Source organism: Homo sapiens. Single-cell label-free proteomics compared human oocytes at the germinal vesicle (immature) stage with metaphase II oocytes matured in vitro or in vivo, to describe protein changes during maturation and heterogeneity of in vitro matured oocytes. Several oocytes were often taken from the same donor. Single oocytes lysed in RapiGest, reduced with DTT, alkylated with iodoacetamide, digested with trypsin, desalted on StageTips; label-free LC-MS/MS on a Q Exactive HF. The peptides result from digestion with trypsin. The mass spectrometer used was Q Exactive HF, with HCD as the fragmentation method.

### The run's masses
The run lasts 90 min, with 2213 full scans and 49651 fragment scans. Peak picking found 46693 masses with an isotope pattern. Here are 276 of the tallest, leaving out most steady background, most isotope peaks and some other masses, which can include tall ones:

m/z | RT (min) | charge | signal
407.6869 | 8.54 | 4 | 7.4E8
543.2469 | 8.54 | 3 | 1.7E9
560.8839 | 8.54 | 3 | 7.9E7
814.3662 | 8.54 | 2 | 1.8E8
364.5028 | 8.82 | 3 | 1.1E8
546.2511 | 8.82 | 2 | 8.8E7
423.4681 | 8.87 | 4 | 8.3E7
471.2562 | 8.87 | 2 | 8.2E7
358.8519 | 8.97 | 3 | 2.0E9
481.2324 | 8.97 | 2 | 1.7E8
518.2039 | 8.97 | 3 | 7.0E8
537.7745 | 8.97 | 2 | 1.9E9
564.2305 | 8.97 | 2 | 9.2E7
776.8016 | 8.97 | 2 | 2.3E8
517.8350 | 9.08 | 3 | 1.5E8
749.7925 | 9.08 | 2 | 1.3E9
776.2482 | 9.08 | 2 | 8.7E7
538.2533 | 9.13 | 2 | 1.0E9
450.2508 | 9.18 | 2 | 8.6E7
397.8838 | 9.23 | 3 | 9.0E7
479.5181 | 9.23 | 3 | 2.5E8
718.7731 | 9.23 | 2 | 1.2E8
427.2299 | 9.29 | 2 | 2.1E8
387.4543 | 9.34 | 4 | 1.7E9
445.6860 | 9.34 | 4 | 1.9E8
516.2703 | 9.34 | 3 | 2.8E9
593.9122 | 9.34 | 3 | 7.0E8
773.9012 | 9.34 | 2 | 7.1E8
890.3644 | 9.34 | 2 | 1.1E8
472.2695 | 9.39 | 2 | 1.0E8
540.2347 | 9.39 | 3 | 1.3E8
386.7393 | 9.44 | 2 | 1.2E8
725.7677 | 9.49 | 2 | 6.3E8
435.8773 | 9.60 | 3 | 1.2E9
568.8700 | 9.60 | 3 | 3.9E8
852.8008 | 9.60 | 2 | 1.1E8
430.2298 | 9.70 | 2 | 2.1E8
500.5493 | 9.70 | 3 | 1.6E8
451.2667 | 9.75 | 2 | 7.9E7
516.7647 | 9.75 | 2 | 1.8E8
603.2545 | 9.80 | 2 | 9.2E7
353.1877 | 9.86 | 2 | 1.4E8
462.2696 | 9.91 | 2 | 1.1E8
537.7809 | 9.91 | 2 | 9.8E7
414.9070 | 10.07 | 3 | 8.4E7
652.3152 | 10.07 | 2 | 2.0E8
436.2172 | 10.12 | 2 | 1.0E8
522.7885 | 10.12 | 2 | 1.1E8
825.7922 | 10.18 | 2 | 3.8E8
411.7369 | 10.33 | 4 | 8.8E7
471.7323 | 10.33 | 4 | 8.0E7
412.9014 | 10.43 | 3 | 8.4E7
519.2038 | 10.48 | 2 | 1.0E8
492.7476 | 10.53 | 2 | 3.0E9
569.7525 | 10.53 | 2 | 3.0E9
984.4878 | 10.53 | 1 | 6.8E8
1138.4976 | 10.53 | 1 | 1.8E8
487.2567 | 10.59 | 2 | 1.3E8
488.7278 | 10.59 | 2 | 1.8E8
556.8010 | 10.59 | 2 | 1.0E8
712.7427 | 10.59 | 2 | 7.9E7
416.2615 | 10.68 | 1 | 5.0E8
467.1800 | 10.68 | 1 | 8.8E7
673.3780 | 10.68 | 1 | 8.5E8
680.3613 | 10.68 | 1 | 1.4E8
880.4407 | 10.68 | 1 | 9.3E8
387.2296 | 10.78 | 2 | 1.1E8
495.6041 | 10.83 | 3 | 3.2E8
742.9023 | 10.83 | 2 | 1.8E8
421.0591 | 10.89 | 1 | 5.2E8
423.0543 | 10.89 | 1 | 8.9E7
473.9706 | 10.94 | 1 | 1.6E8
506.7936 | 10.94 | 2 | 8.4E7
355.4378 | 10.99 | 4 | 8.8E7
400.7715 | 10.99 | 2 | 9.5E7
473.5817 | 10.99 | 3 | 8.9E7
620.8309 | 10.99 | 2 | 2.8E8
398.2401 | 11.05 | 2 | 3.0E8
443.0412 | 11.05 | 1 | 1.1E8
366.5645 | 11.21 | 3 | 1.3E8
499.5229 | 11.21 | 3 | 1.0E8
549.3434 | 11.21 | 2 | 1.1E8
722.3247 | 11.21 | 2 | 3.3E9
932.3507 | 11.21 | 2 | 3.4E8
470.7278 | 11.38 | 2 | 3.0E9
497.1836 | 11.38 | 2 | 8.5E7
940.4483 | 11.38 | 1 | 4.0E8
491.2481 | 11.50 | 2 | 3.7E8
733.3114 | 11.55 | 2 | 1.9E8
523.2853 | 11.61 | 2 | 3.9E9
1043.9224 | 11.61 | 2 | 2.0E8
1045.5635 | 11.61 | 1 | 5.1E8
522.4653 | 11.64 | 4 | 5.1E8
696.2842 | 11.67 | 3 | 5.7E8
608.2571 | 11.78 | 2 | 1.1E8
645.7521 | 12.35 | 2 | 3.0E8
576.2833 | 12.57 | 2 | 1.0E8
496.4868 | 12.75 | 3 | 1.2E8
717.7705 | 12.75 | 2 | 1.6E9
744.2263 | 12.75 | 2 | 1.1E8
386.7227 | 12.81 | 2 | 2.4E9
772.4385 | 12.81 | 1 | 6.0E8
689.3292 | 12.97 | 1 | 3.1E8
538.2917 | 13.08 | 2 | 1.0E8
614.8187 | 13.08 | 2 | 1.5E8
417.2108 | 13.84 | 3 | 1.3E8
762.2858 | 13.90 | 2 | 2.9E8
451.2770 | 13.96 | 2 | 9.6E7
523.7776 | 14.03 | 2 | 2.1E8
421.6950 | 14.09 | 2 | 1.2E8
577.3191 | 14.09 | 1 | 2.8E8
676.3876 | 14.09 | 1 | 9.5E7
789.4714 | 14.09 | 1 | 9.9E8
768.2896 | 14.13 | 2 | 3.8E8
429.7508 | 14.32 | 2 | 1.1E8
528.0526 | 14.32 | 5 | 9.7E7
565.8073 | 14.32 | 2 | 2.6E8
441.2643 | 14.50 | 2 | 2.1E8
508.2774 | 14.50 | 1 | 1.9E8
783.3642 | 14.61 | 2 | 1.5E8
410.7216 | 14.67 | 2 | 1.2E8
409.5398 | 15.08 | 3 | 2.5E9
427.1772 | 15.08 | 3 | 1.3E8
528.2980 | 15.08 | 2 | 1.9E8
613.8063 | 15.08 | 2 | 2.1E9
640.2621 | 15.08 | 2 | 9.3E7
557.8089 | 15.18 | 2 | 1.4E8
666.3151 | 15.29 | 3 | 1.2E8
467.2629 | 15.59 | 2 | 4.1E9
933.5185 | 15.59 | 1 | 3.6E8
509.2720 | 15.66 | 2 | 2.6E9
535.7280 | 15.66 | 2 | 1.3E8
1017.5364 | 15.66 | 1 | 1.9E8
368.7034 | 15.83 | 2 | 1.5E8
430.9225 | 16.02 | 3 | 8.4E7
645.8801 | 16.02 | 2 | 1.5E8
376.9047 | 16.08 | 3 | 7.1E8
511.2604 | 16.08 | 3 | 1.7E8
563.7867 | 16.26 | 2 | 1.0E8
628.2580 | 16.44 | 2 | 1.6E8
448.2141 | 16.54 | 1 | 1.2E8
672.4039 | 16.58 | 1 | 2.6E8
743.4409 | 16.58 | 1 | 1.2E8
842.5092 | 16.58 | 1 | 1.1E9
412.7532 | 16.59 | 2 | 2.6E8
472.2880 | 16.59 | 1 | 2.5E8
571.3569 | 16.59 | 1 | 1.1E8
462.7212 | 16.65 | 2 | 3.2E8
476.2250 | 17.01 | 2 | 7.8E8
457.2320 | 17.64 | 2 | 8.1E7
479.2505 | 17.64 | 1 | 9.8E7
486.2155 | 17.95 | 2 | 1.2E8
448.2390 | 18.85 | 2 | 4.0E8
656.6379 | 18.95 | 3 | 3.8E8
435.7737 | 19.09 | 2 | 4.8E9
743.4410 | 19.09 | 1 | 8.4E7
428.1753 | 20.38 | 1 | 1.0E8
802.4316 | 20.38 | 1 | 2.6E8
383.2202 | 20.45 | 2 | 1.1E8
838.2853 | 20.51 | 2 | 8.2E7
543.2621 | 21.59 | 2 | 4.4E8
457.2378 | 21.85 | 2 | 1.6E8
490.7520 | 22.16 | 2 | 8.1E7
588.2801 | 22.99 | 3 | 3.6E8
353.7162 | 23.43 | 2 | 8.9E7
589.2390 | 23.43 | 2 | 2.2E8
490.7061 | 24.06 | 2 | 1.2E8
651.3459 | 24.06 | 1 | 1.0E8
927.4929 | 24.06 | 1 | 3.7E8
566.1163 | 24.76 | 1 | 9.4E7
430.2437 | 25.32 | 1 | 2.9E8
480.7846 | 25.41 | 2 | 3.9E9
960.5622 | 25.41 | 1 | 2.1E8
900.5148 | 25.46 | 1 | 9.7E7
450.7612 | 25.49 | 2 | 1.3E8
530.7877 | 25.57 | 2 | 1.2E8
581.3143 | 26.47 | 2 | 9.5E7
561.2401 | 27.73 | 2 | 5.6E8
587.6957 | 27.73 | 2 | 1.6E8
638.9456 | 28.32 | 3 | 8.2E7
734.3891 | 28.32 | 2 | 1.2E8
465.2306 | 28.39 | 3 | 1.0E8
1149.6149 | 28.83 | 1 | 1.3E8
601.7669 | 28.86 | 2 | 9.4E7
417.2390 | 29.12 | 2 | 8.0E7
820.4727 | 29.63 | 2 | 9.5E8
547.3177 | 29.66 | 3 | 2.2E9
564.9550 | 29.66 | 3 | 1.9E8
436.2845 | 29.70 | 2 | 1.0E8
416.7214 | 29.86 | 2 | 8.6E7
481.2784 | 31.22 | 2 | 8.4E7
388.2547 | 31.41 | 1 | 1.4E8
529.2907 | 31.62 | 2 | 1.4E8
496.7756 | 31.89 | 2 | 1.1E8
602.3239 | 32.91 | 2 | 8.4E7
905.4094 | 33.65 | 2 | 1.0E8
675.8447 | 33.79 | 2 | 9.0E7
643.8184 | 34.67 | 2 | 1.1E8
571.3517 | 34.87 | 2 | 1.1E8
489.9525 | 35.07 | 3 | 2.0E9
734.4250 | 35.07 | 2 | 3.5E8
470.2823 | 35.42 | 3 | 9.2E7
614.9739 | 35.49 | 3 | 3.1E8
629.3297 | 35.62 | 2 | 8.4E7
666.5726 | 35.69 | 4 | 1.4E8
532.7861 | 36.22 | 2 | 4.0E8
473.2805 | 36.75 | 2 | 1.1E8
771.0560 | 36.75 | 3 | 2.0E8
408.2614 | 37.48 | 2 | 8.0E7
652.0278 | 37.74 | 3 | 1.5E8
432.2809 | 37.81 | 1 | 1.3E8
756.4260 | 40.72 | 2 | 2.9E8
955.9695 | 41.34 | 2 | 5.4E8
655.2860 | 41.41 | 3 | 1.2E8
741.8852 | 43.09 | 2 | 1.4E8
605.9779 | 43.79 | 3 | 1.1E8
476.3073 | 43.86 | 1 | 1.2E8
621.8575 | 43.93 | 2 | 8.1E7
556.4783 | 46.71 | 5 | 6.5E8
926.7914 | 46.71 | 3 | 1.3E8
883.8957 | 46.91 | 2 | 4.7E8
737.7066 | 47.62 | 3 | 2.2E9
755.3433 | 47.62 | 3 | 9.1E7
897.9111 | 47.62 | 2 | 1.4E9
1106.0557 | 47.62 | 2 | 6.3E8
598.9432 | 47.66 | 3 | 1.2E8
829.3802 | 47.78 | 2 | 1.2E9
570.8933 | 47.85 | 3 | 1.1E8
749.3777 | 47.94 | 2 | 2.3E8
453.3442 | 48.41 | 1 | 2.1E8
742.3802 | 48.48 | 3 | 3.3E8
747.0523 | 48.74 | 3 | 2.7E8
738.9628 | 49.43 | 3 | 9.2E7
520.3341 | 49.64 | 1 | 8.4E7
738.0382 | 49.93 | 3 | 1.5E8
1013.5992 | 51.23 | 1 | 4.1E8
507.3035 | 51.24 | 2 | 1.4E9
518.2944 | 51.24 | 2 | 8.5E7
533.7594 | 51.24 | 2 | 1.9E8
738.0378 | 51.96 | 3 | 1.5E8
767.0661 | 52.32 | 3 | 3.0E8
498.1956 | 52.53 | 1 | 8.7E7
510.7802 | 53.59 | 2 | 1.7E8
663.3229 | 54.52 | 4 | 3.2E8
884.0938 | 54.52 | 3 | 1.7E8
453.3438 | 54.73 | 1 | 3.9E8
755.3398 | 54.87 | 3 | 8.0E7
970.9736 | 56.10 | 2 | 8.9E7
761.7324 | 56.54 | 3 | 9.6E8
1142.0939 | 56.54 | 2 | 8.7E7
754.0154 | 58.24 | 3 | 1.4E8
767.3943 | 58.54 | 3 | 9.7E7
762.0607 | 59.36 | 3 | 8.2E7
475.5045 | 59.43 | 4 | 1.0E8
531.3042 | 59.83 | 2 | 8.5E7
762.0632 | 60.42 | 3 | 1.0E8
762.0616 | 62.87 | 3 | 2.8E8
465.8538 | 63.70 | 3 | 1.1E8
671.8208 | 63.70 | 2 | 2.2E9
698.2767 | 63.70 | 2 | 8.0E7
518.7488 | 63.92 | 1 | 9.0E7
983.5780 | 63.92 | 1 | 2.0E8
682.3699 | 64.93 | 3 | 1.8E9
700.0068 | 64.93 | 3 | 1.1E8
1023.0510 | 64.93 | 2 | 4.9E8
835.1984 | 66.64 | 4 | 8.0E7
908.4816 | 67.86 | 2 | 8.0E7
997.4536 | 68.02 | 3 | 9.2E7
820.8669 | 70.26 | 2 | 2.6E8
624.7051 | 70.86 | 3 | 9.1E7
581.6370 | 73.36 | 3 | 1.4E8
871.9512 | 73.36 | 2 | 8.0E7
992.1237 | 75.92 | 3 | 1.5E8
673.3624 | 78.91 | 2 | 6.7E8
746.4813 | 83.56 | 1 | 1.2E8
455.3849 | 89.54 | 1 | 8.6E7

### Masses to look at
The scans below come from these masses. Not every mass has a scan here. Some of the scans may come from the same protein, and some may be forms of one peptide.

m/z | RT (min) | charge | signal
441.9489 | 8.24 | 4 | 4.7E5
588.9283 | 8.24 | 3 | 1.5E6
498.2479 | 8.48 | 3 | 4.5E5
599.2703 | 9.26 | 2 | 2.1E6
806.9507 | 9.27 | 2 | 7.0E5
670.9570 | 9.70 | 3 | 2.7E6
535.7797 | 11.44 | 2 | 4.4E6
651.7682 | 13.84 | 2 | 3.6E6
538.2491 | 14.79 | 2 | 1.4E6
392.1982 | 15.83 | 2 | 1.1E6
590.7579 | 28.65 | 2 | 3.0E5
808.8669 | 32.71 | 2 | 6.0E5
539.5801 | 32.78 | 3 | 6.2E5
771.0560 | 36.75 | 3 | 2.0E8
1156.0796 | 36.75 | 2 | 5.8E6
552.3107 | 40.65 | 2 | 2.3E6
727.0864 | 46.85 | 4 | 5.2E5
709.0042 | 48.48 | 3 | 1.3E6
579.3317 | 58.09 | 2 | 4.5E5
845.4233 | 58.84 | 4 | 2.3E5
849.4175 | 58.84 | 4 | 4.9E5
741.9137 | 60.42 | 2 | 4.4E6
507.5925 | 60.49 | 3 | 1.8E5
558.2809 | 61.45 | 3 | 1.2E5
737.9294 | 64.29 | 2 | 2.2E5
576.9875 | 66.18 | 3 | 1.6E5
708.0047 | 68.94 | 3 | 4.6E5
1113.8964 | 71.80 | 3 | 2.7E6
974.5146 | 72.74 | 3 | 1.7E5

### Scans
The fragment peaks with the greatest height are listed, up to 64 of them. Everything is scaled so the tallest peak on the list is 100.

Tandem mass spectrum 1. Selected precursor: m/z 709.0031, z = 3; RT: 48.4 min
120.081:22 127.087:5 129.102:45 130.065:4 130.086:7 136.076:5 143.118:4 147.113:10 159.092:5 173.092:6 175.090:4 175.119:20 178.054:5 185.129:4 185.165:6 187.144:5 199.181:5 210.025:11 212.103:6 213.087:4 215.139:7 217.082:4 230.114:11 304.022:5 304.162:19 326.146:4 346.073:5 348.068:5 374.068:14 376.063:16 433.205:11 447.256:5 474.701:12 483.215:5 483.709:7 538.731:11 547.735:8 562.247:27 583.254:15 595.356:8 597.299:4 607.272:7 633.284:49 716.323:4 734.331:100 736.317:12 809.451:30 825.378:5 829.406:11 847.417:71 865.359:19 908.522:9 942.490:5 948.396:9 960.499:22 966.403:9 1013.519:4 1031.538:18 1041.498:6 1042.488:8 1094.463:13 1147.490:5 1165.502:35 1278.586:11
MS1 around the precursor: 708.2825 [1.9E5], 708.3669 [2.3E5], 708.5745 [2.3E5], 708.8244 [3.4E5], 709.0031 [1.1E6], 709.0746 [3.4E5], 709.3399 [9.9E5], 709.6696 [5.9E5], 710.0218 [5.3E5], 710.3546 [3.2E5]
What each peak is:
734.331: y_6
847.417: y_7
633.284: y_5
1165.502: b_10
562.247: y_4
120.081: imm F
960.499: y_8
175.119: y_1
304.162: y_2
865.359: b_7
1031.538: y_9
583.254: b_10(2+)
1094.463: b_9
474.701: b_8-H2O(2+)
736.317: b_6
433.205: y_3
829.406: y_7-H2O
1278.586: b_11
538.731: b_9-H2O(2+)
230.114: internal TQ
966.403: b_8
948.396: b_8-H2O
547.735: b_9(2+)
483.709: b_8(2+)
607.272: b_5
215.139: internal LT
212.103: internal TQ-H2O
173.092: b_3(2+)
942.490: y_8-H2O
1147.490: b_10-H2O
187.144: internal LT-CO
185.129: internal AL
217.082: internal TD
1013.519: y_9-H2O
716.323: y_6-H2O
Interpretation: KTDFDEETQALLTAEEER
Match confidence: 99%

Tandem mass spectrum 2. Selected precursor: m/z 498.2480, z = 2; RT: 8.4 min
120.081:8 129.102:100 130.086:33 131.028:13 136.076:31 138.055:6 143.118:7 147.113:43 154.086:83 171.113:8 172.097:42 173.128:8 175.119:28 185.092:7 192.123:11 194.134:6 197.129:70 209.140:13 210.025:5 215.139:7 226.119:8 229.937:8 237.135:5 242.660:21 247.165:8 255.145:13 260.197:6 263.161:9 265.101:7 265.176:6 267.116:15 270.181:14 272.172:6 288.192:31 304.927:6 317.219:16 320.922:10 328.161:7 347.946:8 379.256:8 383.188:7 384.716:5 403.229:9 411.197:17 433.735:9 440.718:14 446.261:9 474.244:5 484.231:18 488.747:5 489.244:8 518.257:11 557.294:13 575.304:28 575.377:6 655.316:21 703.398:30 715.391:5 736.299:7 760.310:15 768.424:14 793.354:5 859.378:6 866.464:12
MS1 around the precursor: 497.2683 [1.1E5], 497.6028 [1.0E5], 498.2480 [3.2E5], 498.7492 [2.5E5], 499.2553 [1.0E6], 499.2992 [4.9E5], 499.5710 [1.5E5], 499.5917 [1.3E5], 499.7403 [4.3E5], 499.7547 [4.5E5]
What each peak is: no ion series assigned
Interpretation: unassigned

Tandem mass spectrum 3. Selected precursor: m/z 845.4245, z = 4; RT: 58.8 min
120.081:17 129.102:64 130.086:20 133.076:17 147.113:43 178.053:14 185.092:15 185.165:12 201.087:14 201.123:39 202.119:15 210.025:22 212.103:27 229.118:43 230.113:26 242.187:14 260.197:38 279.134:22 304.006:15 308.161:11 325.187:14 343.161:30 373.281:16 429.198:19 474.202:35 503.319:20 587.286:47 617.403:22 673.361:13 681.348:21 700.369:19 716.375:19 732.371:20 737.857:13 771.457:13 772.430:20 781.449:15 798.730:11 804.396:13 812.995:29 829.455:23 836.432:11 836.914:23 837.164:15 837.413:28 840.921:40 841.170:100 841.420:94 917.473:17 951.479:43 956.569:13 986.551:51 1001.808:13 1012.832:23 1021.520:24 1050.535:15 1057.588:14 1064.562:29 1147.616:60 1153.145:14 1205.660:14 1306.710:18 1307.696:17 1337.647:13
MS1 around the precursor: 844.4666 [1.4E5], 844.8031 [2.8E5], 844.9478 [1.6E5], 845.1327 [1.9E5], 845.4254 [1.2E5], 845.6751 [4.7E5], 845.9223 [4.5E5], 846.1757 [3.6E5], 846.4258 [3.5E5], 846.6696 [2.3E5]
What each peak is: no ion series assigned
Interpretation: no confident match

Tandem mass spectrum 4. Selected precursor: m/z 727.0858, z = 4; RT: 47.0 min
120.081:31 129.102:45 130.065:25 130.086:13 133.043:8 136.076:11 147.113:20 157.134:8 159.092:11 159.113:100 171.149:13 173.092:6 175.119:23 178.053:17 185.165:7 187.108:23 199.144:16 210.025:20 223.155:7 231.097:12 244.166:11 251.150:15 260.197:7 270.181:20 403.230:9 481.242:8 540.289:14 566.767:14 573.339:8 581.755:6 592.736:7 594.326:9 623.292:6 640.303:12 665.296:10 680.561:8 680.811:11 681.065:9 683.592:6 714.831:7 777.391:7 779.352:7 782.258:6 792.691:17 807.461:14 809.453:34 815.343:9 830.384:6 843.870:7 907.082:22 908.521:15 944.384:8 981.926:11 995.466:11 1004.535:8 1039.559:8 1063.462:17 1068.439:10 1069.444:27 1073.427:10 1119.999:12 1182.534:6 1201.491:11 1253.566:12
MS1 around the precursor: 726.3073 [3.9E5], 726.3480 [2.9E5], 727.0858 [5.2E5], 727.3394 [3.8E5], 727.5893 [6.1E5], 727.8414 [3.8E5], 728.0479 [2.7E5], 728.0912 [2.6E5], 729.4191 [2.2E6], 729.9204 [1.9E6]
What each peak is:
159.113: a_2
120.081: imm F
187.108: b_2
175.119: y_1
907.082: y_21(3+)
792.691: y_18(3+)
1063.462: y_16(2+)
251.150: internal IH
540.289: y_4
1119.999: y_17(2+)
231.097: internal TE
981.926: y_15(2+)
136.076: imm Y
1201.491: y_9
680.811: y_21(4+) 13C
1073.427: y_8
665.296: y_10(2+)
681.065: y_21(4+) 13C2
403.230: y_3
815.343: y_6
944.384: y_7
133.043: imm C(cam)
481.242: internal TEIH
680.561: y_21(4+)
223.155: internal IH-CO
592.736: y_9-NH3(2+)
714.831: y_11(2+)
843.870: y_13(2+)
779.352: y_12(2+)
830.384: y_19(3+)
Interpretation: SVTEIHLYFEEEVKQEEC(+57.02)DHLDR
Match confidence: 90%

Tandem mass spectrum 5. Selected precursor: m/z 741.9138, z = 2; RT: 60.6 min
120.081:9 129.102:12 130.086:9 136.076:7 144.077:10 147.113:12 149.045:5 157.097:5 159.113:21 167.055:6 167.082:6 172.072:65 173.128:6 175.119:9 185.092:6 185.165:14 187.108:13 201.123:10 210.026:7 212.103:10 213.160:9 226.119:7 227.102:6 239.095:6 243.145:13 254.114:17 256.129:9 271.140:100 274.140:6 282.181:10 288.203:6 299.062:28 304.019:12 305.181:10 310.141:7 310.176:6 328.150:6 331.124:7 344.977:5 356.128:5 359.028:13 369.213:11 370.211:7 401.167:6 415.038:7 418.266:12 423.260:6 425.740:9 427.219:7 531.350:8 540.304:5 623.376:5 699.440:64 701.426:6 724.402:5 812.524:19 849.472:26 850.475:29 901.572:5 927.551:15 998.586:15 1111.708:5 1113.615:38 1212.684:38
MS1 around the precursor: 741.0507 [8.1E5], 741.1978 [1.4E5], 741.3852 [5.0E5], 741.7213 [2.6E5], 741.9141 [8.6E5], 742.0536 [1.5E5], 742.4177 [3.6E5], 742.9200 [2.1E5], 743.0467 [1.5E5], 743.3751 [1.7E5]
What each peak is:
271.140: b_3
172.072: b_2
699.440: y_7
1212.684: y_12
1113.615: y_11
812.524: y_8
254.114: b_3-NH3
998.586: y_10
927.551: y_9
243.145: a_3
129.102: y_1-H2O
147.113: y_1
418.266: y_4
305.181: y_3
144.077: a_2
282.181: internal IPA
130.086: y_1-NH3
531.350: y_5
370.211: b_4
401.167: internal VDAD
157.097: internal GV
Interpretation: NGVVDADIPALLGTK
Match confidence: 99%

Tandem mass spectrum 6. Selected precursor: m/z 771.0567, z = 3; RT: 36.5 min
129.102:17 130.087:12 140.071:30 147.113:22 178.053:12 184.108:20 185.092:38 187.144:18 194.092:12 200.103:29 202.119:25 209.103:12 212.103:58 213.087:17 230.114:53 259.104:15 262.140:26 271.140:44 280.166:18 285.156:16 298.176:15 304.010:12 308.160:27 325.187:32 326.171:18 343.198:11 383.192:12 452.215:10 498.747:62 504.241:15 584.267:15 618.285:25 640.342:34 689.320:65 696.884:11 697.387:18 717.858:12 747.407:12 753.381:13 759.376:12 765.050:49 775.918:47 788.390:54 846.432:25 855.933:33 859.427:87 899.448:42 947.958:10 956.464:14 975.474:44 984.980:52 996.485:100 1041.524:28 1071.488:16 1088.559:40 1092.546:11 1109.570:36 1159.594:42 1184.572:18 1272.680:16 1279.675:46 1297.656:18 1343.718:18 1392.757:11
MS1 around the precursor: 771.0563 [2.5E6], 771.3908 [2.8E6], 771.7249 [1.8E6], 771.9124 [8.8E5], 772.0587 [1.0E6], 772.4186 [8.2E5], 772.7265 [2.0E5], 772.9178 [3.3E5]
What each peak is:
996.485: y_9
859.427: y_8
689.320: y_6
498.747: y_9(2+)
212.103: b_2-H2O
788.390: y_7
230.114: b_2
984.980: y_19(2+)
765.050: p-H2O(3+)
775.918: y_15(2+)
1279.675: y_12
899.448: y_17(2+)
1109.570: y_10
640.342: y_12(2+)
855.933: y_16(2+)
325.187: b_3-H2O
1041.524: y_20(2+)
262.140: y_2
202.119: a_2
618.285: y_5
147.113: y_1
1297.656: b_13-H2O
1184.572: b_12-H2O
326.171: b_3-NH3
697.387: y_13(2+) 13C
213.087: b_2-NH3
129.102: y_1-H2O
285.156: internal IGN
1071.488: b_11-H2O
259.104: internal GNS
504.241: y_4
584.267: b_6-NH3
956.464: y_18(2+)
753.381: b_15-H2O(2+)
747.407: y_14(2+)
130.087: y_1-NH3
209.103: internal HA
717.858: b_14-H2O(2+)
383.192: b_4-NH3
696.884: y_13(2+)
1392.757: y_13
343.198: b_3
1092.546: y_10-NH3
947.958: y_18-NH3(2+)
Interpretation: QTIGNSC(+57.02)GTIGLIHAVANNQDK
Match confidence: 99%

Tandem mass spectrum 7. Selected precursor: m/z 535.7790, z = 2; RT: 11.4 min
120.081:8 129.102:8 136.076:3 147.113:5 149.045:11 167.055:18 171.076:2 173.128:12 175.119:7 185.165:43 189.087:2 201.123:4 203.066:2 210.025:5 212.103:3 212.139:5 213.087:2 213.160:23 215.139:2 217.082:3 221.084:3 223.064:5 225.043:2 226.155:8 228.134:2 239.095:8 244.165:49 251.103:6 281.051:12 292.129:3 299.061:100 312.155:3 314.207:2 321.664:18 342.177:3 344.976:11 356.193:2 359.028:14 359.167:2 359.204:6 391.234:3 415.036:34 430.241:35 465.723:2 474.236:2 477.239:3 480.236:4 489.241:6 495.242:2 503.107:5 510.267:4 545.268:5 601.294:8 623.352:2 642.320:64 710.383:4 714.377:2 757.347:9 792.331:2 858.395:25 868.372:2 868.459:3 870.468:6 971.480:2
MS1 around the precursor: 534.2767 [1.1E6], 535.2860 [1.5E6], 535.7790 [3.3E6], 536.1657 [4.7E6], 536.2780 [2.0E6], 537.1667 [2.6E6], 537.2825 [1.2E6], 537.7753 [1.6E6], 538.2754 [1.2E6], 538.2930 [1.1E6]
What each peak is:
642.320: y_6
185.165: a_2
430.241: y_4
858.395: y_8
213.160: b_2
321.664: y_6(2+)
757.347: y_7
175.119: y_1
359.204: y_3
545.268: y_5
342.177: y_3-NH3
477.239: y_9-H2O(2+)
971.480: y_9
314.207: b_3
Interpretation: VLTDPDAPSR
Match confidence: 99%

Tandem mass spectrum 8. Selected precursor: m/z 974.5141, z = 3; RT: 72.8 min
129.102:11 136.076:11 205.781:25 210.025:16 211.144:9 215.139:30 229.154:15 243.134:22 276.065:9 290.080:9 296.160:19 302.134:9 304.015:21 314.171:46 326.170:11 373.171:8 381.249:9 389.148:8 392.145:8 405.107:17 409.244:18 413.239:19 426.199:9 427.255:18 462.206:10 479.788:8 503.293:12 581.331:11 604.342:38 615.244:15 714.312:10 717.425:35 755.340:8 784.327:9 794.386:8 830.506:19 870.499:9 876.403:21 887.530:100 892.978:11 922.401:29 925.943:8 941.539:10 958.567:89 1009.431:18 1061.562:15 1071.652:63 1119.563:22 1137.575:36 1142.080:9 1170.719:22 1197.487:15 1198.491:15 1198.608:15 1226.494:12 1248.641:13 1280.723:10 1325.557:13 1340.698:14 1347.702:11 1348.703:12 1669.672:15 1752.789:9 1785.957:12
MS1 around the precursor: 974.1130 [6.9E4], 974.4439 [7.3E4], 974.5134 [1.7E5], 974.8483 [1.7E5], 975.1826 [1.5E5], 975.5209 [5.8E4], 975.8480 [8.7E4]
What each peak is:
887.530: y_8
958.567: y_9
1071.652: y_10
314.171: b_3
604.342: y_5
1137.575: b_10
717.425: y_6
215.139: a_2
1119.563: b_10-H2O
243.134: b_2
1170.719: y_11
876.403: b_15(2+)
296.160: b_3-H2O
830.506: y_7
413.239: internal EVLA
427.255: b_4
409.244: b_4-H2O
405.107: internal DC(+57.02)E
1198.608: y_21(2+)
1061.562: y_19(2+)
615.244: internal PIDC(+57.02)E
503.293: y_4
1348.703: b_12 13C
892.978: y_16(2+)
129.102: y_1-H2O
1347.702: b_12
326.170: internal PID
714.312: internal PIDC(+57.02)EV
941.539: y_9-NH3
211.144: internal PI
290.080: internal C(+57.02)E
276.065: internal DC(+57.02)
870.499: y_8-NH3
925.943: b_16(2+)
479.788: y_9(2+)
389.148: internal IDC(+57.02)
Interpretation: ELALVNC(+57.02)HLSPIDC(+57.02)EVLAGLLTNNKK
Match confidence: 99%

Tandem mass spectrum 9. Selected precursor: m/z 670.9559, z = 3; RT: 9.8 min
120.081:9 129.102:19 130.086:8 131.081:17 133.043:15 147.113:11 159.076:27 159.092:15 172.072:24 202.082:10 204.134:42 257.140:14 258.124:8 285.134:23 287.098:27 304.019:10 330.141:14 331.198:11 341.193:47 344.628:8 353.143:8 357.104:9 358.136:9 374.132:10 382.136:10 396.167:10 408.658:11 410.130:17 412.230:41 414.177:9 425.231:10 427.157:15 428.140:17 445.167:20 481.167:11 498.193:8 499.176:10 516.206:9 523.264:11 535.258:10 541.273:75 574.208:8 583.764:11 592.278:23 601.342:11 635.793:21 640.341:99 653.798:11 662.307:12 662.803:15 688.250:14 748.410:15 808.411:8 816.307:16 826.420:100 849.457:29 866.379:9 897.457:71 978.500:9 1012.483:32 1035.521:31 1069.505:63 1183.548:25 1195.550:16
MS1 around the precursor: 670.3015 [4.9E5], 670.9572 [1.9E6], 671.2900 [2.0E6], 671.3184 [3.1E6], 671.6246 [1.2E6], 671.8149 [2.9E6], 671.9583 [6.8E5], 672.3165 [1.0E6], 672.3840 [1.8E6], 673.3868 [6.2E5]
What each peak is:
341.193: internal RPS
1035.521: y_9
849.457: y_7
285.134: b_2
129.102: y_1-H2O
1195.550: y_10
816.307: b_6
748.410: y_6
662.803: y_11(2+) 13C
133.043: imm C(cam)
257.140: a_2
688.250: b_5
662.307: y_11(2+)
408.658: b_6(2+)
331.198: y_3
601.342: y_5
653.798: y_11-NH3(2+)
147.113: y_1
396.167: b_3-H2O
425.231: y_7(2+)
978.500: y_8
120.081: imm F
414.177: b_3
574.208: b_4
130.086: y_1-NH3
344.628: b_5(2+)
Interpretation: HFEC(+57.02)NQC(+57.02)GETFNRPSK
Match confidence: 99%

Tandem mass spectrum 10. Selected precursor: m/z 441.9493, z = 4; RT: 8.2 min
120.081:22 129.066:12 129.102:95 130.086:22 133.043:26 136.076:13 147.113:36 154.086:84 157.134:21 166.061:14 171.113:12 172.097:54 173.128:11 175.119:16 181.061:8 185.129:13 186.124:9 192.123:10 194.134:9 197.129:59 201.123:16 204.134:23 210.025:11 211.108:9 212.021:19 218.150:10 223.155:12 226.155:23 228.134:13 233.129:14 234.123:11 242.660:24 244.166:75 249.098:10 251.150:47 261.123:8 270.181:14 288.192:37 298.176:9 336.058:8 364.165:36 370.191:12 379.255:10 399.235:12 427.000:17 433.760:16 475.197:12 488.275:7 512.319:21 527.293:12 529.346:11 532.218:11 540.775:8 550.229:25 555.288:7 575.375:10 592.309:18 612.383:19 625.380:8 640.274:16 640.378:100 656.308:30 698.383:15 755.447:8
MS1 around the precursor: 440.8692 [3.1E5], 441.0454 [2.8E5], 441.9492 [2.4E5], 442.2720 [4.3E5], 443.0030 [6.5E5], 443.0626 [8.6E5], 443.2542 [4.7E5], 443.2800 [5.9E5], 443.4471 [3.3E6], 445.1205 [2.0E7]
What each peak is:
129.102: y_1-H2O
251.150: b_2
147.113: y_1
364.165: y_3
133.043: imm C(cam)
550.229: y_5
204.134: y_2
130.086: y_1-NH3
136.076: imm Y
475.197: y_4-H2O
223.155: a_2
532.218: y_5-H2O
186.124: y_2-H2O
Interpretation: IHTGEKPYEC(+57.02)GEC(+57.02)GK
Match confidence: 85%

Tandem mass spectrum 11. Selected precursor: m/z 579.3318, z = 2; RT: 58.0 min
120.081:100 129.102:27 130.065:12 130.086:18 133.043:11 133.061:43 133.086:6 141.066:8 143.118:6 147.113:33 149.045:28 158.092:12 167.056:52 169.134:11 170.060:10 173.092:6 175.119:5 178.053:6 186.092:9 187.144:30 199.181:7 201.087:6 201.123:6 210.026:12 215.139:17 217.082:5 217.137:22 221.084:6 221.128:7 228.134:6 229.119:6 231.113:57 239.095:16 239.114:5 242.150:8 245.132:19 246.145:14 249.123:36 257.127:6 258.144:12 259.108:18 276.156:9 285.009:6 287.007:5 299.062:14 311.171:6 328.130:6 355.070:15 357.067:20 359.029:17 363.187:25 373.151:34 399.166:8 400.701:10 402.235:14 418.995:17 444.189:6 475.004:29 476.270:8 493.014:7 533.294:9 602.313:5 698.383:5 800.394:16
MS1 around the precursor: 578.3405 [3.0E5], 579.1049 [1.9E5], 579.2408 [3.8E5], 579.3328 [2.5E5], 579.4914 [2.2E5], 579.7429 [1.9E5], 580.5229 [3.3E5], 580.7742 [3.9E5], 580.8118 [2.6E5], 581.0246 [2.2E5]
What each peak is:
133.061: y_1
187.144: a_2
215.139: b_2
246.145: y_2
228.134: y_2-H2O
229.119: y_2-NH3
698.383: b_6
Interpretation: TLQQLNLTLN
Match confidence: 70%

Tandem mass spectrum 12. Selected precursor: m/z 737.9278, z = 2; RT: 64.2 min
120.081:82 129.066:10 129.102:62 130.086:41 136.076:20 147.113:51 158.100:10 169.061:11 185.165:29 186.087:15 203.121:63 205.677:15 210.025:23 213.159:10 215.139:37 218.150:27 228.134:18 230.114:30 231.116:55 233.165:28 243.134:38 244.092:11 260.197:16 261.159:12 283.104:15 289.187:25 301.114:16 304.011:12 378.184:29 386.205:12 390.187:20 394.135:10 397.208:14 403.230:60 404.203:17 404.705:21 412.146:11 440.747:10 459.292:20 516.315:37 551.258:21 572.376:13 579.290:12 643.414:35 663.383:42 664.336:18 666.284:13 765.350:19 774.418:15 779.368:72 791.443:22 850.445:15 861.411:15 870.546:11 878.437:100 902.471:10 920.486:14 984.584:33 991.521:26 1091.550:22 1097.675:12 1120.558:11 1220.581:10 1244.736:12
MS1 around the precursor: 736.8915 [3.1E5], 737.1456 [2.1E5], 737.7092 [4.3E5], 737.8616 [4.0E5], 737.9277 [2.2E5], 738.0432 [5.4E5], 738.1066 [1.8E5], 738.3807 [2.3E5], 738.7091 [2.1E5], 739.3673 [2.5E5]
What each peak is:
120.081: imm F
203.121: a_2
129.102: y_1-H2O
231.116: b_2
147.113: y_1
130.086: y_1-NH3
643.414: y_6
984.584: y_9
378.184: b_3
459.292: y_4
260.197: y_2
572.376: y_5
1097.675: y_10
1244.736: y_11
870.546: y_8
Interpretation: MVFINNIALAQIK
Match confidence: 99%

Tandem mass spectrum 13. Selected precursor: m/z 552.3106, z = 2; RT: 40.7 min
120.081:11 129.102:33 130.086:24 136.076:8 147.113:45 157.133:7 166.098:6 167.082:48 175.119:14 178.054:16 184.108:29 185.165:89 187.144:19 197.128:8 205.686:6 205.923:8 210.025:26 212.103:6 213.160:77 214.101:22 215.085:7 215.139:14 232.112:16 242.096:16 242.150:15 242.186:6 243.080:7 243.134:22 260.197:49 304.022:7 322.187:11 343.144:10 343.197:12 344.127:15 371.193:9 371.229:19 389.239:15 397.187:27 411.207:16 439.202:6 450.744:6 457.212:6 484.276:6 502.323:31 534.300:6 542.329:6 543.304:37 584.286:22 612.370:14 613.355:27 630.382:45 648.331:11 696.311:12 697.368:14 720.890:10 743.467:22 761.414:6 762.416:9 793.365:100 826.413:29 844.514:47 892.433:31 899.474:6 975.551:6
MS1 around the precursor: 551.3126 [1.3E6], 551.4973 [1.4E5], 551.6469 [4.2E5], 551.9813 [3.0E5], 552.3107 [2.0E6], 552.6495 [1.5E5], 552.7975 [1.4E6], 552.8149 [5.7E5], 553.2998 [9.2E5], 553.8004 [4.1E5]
What each peak is:
260.197: y_2
844.514: y_7
147.113: y_1
630.382: y_5
543.304: p-H2O(2+)
129.102: y_1-H2O
502.323: y_4
826.413: b_7-H2O
613.355: y_5-NH3
130.086: y_1-NH3
584.286: b_5-H2O
743.467: y_6
371.229: y_3-H2O
242.096: b_2-H2O
232.112: a_2
344.127: b_3-NH3
389.239: y_3
697.368: b_6-H2O
612.370: y_5-H2O
343.197: internal TLQ
343.144: b_3-H2O
371.193: internal QLE
243.080: b_2-NH3
457.212: b_4-NH3
484.276: internal LQLE
242.186: y_2-H2O
975.551: y_8
Interpretation: QMTLQLELK
Match confidence: 99%

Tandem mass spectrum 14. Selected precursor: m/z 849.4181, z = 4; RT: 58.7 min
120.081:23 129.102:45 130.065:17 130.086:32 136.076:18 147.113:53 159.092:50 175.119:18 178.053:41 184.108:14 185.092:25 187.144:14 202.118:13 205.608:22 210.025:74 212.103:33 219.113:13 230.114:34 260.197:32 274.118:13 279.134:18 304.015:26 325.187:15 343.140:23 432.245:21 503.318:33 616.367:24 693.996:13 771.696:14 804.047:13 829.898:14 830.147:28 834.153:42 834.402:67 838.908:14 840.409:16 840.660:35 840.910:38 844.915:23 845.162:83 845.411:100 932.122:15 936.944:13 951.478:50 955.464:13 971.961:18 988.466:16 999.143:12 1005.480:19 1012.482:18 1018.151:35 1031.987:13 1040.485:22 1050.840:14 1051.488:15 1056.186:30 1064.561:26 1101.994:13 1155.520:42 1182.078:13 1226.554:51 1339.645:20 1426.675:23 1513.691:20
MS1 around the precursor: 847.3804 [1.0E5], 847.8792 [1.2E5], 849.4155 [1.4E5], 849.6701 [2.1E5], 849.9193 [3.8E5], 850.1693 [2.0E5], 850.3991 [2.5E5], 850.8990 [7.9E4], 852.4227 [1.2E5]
What each peak is:
845.411: p-NH3(4+) 13C
845.162: p-NH3(4+)
834.402: b_24(3+)
147.113: y_1
951.478: y_9
129.102: y_1-H2O
1018.151: y_29(3+)
230.114: b_2
212.103: b_2-H2O
503.318: y_5
260.197: y_2
130.086: y_1-NH3
1064.561: y_10
120.081: imm F
844.915: p-H2O(4+)
1040.485: y_19(2+)
971.961: y_18(2+)
932.122: y_26(3+)
325.187: b_3-H2O
838.908: b_17-NH3(2+)
202.118: a_2
693.996: y_19(3+)
1101.994: b_21(2+)
1031.987: y_19-NH3(2+)
1182.078: y_22(2+)
999.143: y_28(3+)
Interpretation: QTIGNSC(+57.02)GTIGLIHAVANNQDKLGFEDGSVLK, carrying a potassium ion in place of a proton (+37.956 Da) at an undetermined site
Match confidence: 40%

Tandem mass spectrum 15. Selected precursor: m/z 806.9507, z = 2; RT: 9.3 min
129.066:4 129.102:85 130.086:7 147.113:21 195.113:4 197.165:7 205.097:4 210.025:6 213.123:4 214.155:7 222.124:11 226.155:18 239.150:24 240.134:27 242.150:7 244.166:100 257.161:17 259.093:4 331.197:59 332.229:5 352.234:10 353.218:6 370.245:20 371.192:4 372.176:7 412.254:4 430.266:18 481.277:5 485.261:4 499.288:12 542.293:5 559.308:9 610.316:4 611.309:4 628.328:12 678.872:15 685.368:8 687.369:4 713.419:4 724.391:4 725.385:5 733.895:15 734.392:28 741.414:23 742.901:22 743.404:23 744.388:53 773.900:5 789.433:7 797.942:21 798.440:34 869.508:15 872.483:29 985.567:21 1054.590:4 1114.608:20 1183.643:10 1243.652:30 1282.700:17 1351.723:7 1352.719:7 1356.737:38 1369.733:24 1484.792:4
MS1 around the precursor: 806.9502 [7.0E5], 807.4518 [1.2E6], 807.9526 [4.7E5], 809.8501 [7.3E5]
What each peak is:
244.166: y_2
129.102: y_1-H2O
331.197: y_3
744.388: y_7
1356.737: y_12
798.440: p-NH3(2+)
1243.652: y_11
872.483: y_8
734.392: y_13-NH3(2+)
240.134: b_2-NH3
239.150: b_2-H2O
1369.733: b_12
741.414: b_6
743.404: y_13(2+) 13C
742.901: y_13(2+)
985.567: y_9
147.113: y_1
797.942: p-H2O(2+)
370.245: b_3
1114.608: y_10
226.155: y_2-H2O
430.266: y_4
257.161: b_2
1282.700: b_11
678.872: y_12(2+)
869.508: b_7
733.895: b_13(2+)
628.328: b_5
499.288: b_4
352.234: b_3-H2O
559.308: y_5
685.368: b_12(2+)
130.086: y_1-NH3
242.150: internal QI
214.155: internal QI-CO
372.176: internal IEE
1352.719: b_12-H2O 13C
1351.723: b_12-H2O
353.218: b_3-NH3
725.385: b_13-NH3(2+)
481.277: b_4-H2O
1054.590: b_9
1484.792: y_13
687.369: y_6
371.192: internal QIE
611.309: b_5-NH3
259.093: internal EE
412.254: y_4-H2O
724.391: b_6-NH3
610.316: b_5-H2O
713.419: a_6
485.261: internal IEEL
Interpretation: KQIEELKGQEVSPK
Match confidence: 99%

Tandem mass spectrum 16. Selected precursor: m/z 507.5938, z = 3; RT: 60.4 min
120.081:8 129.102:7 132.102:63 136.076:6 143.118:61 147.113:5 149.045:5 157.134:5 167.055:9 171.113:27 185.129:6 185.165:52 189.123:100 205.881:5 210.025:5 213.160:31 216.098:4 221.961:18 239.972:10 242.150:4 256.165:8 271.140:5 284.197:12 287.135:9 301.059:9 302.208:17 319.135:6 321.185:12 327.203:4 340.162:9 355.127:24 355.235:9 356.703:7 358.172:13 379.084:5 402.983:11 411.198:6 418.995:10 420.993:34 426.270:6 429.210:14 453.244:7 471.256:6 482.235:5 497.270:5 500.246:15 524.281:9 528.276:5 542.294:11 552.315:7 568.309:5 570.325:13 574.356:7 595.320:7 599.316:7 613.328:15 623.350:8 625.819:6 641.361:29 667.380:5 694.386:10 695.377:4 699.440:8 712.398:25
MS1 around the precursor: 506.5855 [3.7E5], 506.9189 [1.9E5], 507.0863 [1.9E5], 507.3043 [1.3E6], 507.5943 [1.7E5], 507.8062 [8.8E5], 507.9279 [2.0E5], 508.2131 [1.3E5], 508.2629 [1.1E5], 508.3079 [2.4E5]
What each peak is: no ion series assigned
Interpretation: none found

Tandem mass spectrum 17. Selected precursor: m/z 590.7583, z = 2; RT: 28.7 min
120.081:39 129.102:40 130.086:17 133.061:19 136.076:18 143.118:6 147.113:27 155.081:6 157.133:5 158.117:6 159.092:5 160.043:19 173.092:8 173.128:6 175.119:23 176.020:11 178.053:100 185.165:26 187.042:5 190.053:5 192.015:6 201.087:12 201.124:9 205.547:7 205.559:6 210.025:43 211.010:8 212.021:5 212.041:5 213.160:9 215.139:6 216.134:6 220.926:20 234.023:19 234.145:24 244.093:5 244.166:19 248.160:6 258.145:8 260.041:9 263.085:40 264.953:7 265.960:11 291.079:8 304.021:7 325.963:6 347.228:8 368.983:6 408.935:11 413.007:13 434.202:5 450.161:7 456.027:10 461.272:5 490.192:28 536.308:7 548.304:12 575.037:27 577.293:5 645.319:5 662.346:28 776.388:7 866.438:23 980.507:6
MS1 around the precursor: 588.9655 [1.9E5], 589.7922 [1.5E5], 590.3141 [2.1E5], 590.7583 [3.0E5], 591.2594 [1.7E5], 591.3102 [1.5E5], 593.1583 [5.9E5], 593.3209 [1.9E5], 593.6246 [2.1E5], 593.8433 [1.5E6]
What each peak is:
129.102: y_1-H2O
263.085: a_2
120.081: imm F
662.346: y_6
147.113: y_1
234.145: y_2
130.086: y_1-NH3
548.304: y_5
347.228: y_3
291.079: b_2
776.388: y_7
216.134: y_2-H2O
461.272: y_4
645.319: y_6-NH3
Interpretation: C(+39.99)FNNNSNLSK
Match confidence: 75%

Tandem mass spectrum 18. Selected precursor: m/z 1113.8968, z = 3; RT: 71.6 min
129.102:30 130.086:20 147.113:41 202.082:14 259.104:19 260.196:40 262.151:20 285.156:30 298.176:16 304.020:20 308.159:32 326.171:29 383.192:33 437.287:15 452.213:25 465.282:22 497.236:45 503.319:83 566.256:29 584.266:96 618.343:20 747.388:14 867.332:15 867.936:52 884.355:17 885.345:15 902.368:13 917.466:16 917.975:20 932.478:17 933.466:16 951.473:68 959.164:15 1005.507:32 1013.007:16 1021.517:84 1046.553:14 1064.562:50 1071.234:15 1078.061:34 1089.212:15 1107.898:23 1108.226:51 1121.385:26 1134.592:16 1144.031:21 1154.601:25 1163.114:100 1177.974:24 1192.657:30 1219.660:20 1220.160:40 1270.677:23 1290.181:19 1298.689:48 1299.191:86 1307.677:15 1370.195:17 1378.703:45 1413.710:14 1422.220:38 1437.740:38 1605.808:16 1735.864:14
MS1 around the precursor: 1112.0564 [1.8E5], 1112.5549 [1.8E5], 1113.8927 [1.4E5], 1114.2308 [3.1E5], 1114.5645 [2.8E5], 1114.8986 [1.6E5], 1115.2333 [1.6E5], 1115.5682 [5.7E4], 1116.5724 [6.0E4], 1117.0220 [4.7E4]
What each peak is:
1163.114: y_22(2+)
584.266: b_6
1299.191: y_25(2+) 13C
1021.517: y_19(2+)
503.319: y_5
951.473: y_9
867.936: y_16(2+)
1108.226: p-NH3(3+)
1064.562: y_10
1298.689: y_25(2+)
1378.703: y_26(2+)
497.236: b_5
147.113: y_1
260.196: y_2
1220.160: y_23(2+) 13C
1422.220: y_27(2+)
1078.061: y_20(2+)
383.192: b_4
1005.507: y_29(3+)
308.159: b_3-H2O
129.102: y_1-H2O
1192.657: y_11
285.156: internal IGN
566.256: b_6-H2O
326.171: b_3
1154.601: y_22-NH3(2+)
1107.898: p-H2O(3+)
130.086: y_1-NH3
618.343: y_6
917.975: y_17(2+) 13C
1219.660: y_23(2+)
1290.181: y_25-NH3(2+)
259.104: internal GNS
884.355: b_9-H2O
1370.195: y_26-NH3(2+)
1134.592: y_21(2+)
1013.007: y_19-NH3(2+)
1605.808: b_16
917.466: y_17(2+)
933.466: y_9-H2O
298.176: a_3
1307.677: y_12
885.345: b_9-NH3
747.388: y_7
1413.710: y_27-NH3(2+)
202.082: internal NS
1046.553: y_10-H2O
902.368: b_9
Interpretation: (-17.03)-QTIGNSC(+57.02)GTIGLIHAVANNQDKLGFEDGSVLK
Match confidence: 99%

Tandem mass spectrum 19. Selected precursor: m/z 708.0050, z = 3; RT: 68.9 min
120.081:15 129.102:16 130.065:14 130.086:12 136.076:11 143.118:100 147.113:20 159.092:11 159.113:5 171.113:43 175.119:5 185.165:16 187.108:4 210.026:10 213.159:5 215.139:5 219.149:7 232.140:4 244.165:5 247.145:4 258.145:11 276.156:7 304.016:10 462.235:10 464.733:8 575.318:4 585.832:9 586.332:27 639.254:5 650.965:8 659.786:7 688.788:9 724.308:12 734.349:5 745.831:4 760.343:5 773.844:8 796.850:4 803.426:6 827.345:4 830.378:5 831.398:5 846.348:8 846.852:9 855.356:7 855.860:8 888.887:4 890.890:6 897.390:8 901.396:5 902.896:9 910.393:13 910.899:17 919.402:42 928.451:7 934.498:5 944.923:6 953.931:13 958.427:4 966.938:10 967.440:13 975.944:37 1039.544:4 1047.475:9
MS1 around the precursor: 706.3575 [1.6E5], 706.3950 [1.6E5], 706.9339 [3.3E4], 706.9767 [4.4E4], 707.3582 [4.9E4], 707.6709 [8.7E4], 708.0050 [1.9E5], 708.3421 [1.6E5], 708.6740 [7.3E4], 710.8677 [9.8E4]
What each peak is:
120.081: imm F
1047.475: y_9
219.149: a_2
831.398: y_15(2+)
734.349: y_6
175.119: y_1
247.145: b_2
Interpretation: FVVDLSDQ(+0.98)VAPTDIEEGMR
Match confidence: 40%

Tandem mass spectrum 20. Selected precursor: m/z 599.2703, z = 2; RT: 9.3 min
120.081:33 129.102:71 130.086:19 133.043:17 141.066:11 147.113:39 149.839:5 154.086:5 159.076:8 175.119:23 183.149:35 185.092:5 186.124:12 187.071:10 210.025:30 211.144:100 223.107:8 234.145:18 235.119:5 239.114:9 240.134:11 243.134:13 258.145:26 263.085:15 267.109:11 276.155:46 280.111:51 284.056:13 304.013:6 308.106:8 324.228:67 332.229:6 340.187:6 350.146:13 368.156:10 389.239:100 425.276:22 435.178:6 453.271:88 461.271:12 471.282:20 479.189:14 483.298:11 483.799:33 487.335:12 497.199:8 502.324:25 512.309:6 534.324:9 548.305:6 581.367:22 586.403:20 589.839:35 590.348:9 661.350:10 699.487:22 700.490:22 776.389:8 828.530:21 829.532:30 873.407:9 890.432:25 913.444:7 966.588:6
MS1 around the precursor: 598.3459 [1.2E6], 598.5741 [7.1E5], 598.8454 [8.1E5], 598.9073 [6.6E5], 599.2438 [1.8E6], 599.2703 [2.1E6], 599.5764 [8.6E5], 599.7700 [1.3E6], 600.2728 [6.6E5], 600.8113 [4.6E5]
What each peak is:
129.102: y_1-H2O
280.111: a_2
147.113: y_1
120.081: imm F
890.432: y_8
130.086: y_1-NH3
234.145: y_2
133.043: a_1
461.271: y_4
873.407: y_8-NH3
308.106: b_2
776.389: y_7
548.305: y_5
Interpretation: C(+57.02)FNNNSNLSK
Match confidence: 99%

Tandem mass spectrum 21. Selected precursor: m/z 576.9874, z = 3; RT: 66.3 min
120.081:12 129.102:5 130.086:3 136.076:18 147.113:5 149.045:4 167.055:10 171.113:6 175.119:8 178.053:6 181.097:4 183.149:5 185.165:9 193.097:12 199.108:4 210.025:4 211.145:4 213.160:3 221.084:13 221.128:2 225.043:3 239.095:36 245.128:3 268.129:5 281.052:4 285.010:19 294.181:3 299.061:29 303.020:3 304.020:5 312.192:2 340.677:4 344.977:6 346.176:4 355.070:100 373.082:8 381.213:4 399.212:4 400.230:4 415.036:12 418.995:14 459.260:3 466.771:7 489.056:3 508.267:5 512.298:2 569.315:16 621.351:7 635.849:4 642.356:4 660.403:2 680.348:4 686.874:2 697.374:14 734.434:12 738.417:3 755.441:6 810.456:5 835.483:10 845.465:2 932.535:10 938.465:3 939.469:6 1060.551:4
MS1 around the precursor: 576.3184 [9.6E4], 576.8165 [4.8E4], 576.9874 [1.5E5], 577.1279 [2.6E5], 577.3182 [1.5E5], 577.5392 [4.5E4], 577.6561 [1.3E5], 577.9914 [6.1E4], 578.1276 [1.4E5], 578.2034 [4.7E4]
What each peak is:
136.076: imm Y
569.315: y_5
697.374: y_6
120.081: imm F
175.119: y_1
183.149: a_2
810.456: y_7
635.849: y_11(2+)
1060.551: y_9
399.212: y_3
680.348: y_6-NH3
211.145: b_2
346.176: internal PFT
340.677: y_6-NH3(2+)
738.417: b_7-H2O
294.181: internal TPL-H2O
459.260: b_4
512.298: y_4
312.192: internal TPL
Interpretation: LPFTPLSYIQGLSHR
Match confidence: 98%

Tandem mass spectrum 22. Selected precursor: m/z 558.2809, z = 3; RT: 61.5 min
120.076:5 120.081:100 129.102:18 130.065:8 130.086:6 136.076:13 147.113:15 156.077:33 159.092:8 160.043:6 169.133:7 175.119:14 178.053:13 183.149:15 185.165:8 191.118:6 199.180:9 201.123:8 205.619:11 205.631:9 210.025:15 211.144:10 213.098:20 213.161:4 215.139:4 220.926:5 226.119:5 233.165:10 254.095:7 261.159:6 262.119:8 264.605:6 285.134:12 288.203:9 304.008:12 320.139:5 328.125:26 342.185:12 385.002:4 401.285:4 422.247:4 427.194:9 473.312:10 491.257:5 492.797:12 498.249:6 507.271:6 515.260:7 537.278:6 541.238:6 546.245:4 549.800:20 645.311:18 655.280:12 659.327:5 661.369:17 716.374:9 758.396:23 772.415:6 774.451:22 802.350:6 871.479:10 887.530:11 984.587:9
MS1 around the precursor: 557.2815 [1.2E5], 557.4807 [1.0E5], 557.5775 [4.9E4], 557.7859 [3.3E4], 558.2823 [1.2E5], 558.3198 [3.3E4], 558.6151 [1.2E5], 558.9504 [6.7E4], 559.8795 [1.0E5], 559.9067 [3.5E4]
What each peak is:
120.081: imm F
156.077: y_1
328.125: y_3
758.396: b_6
213.098: y_2
645.311: b_5
655.280: y_6
871.479: b_7
427.194: y_4
262.119: y_5-H2O(2+)
498.249: b_4
802.350: y_7
541.238: y_5
546.245: internal NFHF
Interpretation: VNFHFILFNNVDGH
Match confidence: 99%

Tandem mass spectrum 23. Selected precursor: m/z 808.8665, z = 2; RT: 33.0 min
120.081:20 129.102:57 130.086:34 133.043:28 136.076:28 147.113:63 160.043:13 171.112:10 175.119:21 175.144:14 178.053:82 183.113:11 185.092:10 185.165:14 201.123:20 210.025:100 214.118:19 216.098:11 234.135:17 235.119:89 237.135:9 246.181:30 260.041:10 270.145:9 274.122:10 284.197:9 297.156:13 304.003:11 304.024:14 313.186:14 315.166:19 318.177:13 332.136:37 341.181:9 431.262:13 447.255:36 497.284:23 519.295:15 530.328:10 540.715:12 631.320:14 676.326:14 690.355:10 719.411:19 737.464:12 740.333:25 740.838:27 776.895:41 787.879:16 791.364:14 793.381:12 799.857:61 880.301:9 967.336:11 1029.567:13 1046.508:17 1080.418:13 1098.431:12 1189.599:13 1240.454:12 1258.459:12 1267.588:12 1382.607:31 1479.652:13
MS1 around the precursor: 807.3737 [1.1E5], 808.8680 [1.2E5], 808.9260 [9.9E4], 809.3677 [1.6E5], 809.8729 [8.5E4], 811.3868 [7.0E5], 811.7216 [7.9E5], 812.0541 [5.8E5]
What each peak is:
235.119: b_2
147.113: y_1
799.857: p-H2O(2+)
129.102: y_1-H2O
332.136: b_3-H2O
130.086: y_1-NH3
1382.607: y_11
246.181: y_2
133.043: imm C(cam)
740.838: y_12(2+) 13C
740.333: y_12(2+)
719.411: y_6
519.295: y_4
1479.652: y_12
1080.418: b_9-H2O
1258.459: b_10
1240.454: b_10-H2O
1098.431: b_9
540.715: b_9-H2O(2+)
1267.588: y_10
967.336: b_8-H2O
880.301: b_7-H2O
Interpretation: HPDC(+57.02)C(+57.02)LDSLC(+57.02)LVK
Match confidence: 99%

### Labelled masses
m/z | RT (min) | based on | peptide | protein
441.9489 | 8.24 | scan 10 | IHTGEKPYEC(+57.02)GEC(+57.02)GK | ZNF840P (or a close relative)
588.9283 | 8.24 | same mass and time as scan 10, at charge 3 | IHTGEKPYEC(+57.02)GEC(+57.02)GK | ZNF840P (or a close relative)
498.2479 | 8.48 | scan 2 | not assigned | -
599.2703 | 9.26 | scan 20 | C(+57.02)FNNNSNLSK | ZNF840P
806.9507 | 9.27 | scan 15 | KQIEELKGQEVSPK | UCHL1
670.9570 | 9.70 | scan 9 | HFEC(+57.02)NQC(+57.02)GETFNRPSK | ZNF840P
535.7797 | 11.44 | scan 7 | VLTDPDAPSR | PEBP1
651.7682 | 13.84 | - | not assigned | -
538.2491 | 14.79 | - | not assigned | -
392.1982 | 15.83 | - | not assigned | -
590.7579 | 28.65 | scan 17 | C(+39.99)FNNNSNLSK (uncertain) | ZNF840P, if the peptide is right
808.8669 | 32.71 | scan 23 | HPDC(+57.02)C(+57.02)LDSLC(+57.02)LVK | NLRP4
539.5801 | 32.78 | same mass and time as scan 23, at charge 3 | HPDC(+57.02)C(+57.02)LDSLC(+57.02)LVK | NLRP4
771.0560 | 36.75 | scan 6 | QTIGNSC(+57.02)GTIGLIHAVANNQDK | UCHL1
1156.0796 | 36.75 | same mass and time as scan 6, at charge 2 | QTIGNSC(+57.02)GTIGLIHAVANNQDK | UCHL1
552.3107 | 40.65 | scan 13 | QMTLQLELK | NLRP4
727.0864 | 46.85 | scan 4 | SVTEIHLYFEEEVKQEEC(+57.02)DHLDR | NLRP4
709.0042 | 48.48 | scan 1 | KTDFDEETQALLTAEEER | NLRP4
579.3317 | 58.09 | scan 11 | TLQQLNLTLN (uncertain) | NLRP4, if the peptide is right
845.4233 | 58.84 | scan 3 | not assigned | -
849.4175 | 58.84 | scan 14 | QTIGNSC(+57.02)GTIGLIHAVANNQDKLGFEDGSVLK, carrying a potassium ion in place of a proton (+37.956 Da) at an undetermined site (only a guess) | UCHL1, if the peptide is right
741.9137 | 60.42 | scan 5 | NGVVDADIPALLGTK | NLRP4
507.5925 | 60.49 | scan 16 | not assigned | -
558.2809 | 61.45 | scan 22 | VNFHFILFNNVDGH | UCHL1
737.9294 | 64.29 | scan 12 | MVFINNIALAQIK | LRPPRC
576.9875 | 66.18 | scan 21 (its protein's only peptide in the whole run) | LPFTPLSYIQGLSHR | TMCO1 (rests on one peptide)
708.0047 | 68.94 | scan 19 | FVVDLSDQ(+0.98)VAPTDIEEGMR (only a guess) | PSMC2, if the peptide is right
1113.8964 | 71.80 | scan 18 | (-17.03)-QTIGNSC(+57.02)GTIGLIHAVANNQDKLGFEDGSVLK | UCHL1
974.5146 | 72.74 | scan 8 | ELALVNC(+57.02)HLSPIDC(+57.02)EVLAGLLTNNKK | NLRP4

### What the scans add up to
- Scans 1, 4, 5, 8, 13 and 23: 6 peptides of NACHT, LRR and PYD domains-containing protein 4 (NLRP4, Q96MN2). These scans cover residues 32-40, 115-137, 422-436, 727-752, 833-845 and 959-976 of its 994 residues. Scan 11 may belong here too.
- Scans 6, 15, 18 and 22: 4 peptides of Ubiquitin carboxyl-terminal hydrolase isozyme L1 (UCHL1, P09936). These scans cover residues 65-78, 84-115 and 158-171 of its 223 residues. Scan 14 may belong here too.
- Scans 9, 10 and 20: 3 peptides of Zinc finger protein 840 (ZNF840P, A6NDX5). These scans cover residues 206-221, 466-480 and 669-678 of its 716 residues. 1 of the peptides could also come from a close relative. Scan 17 may belong here too.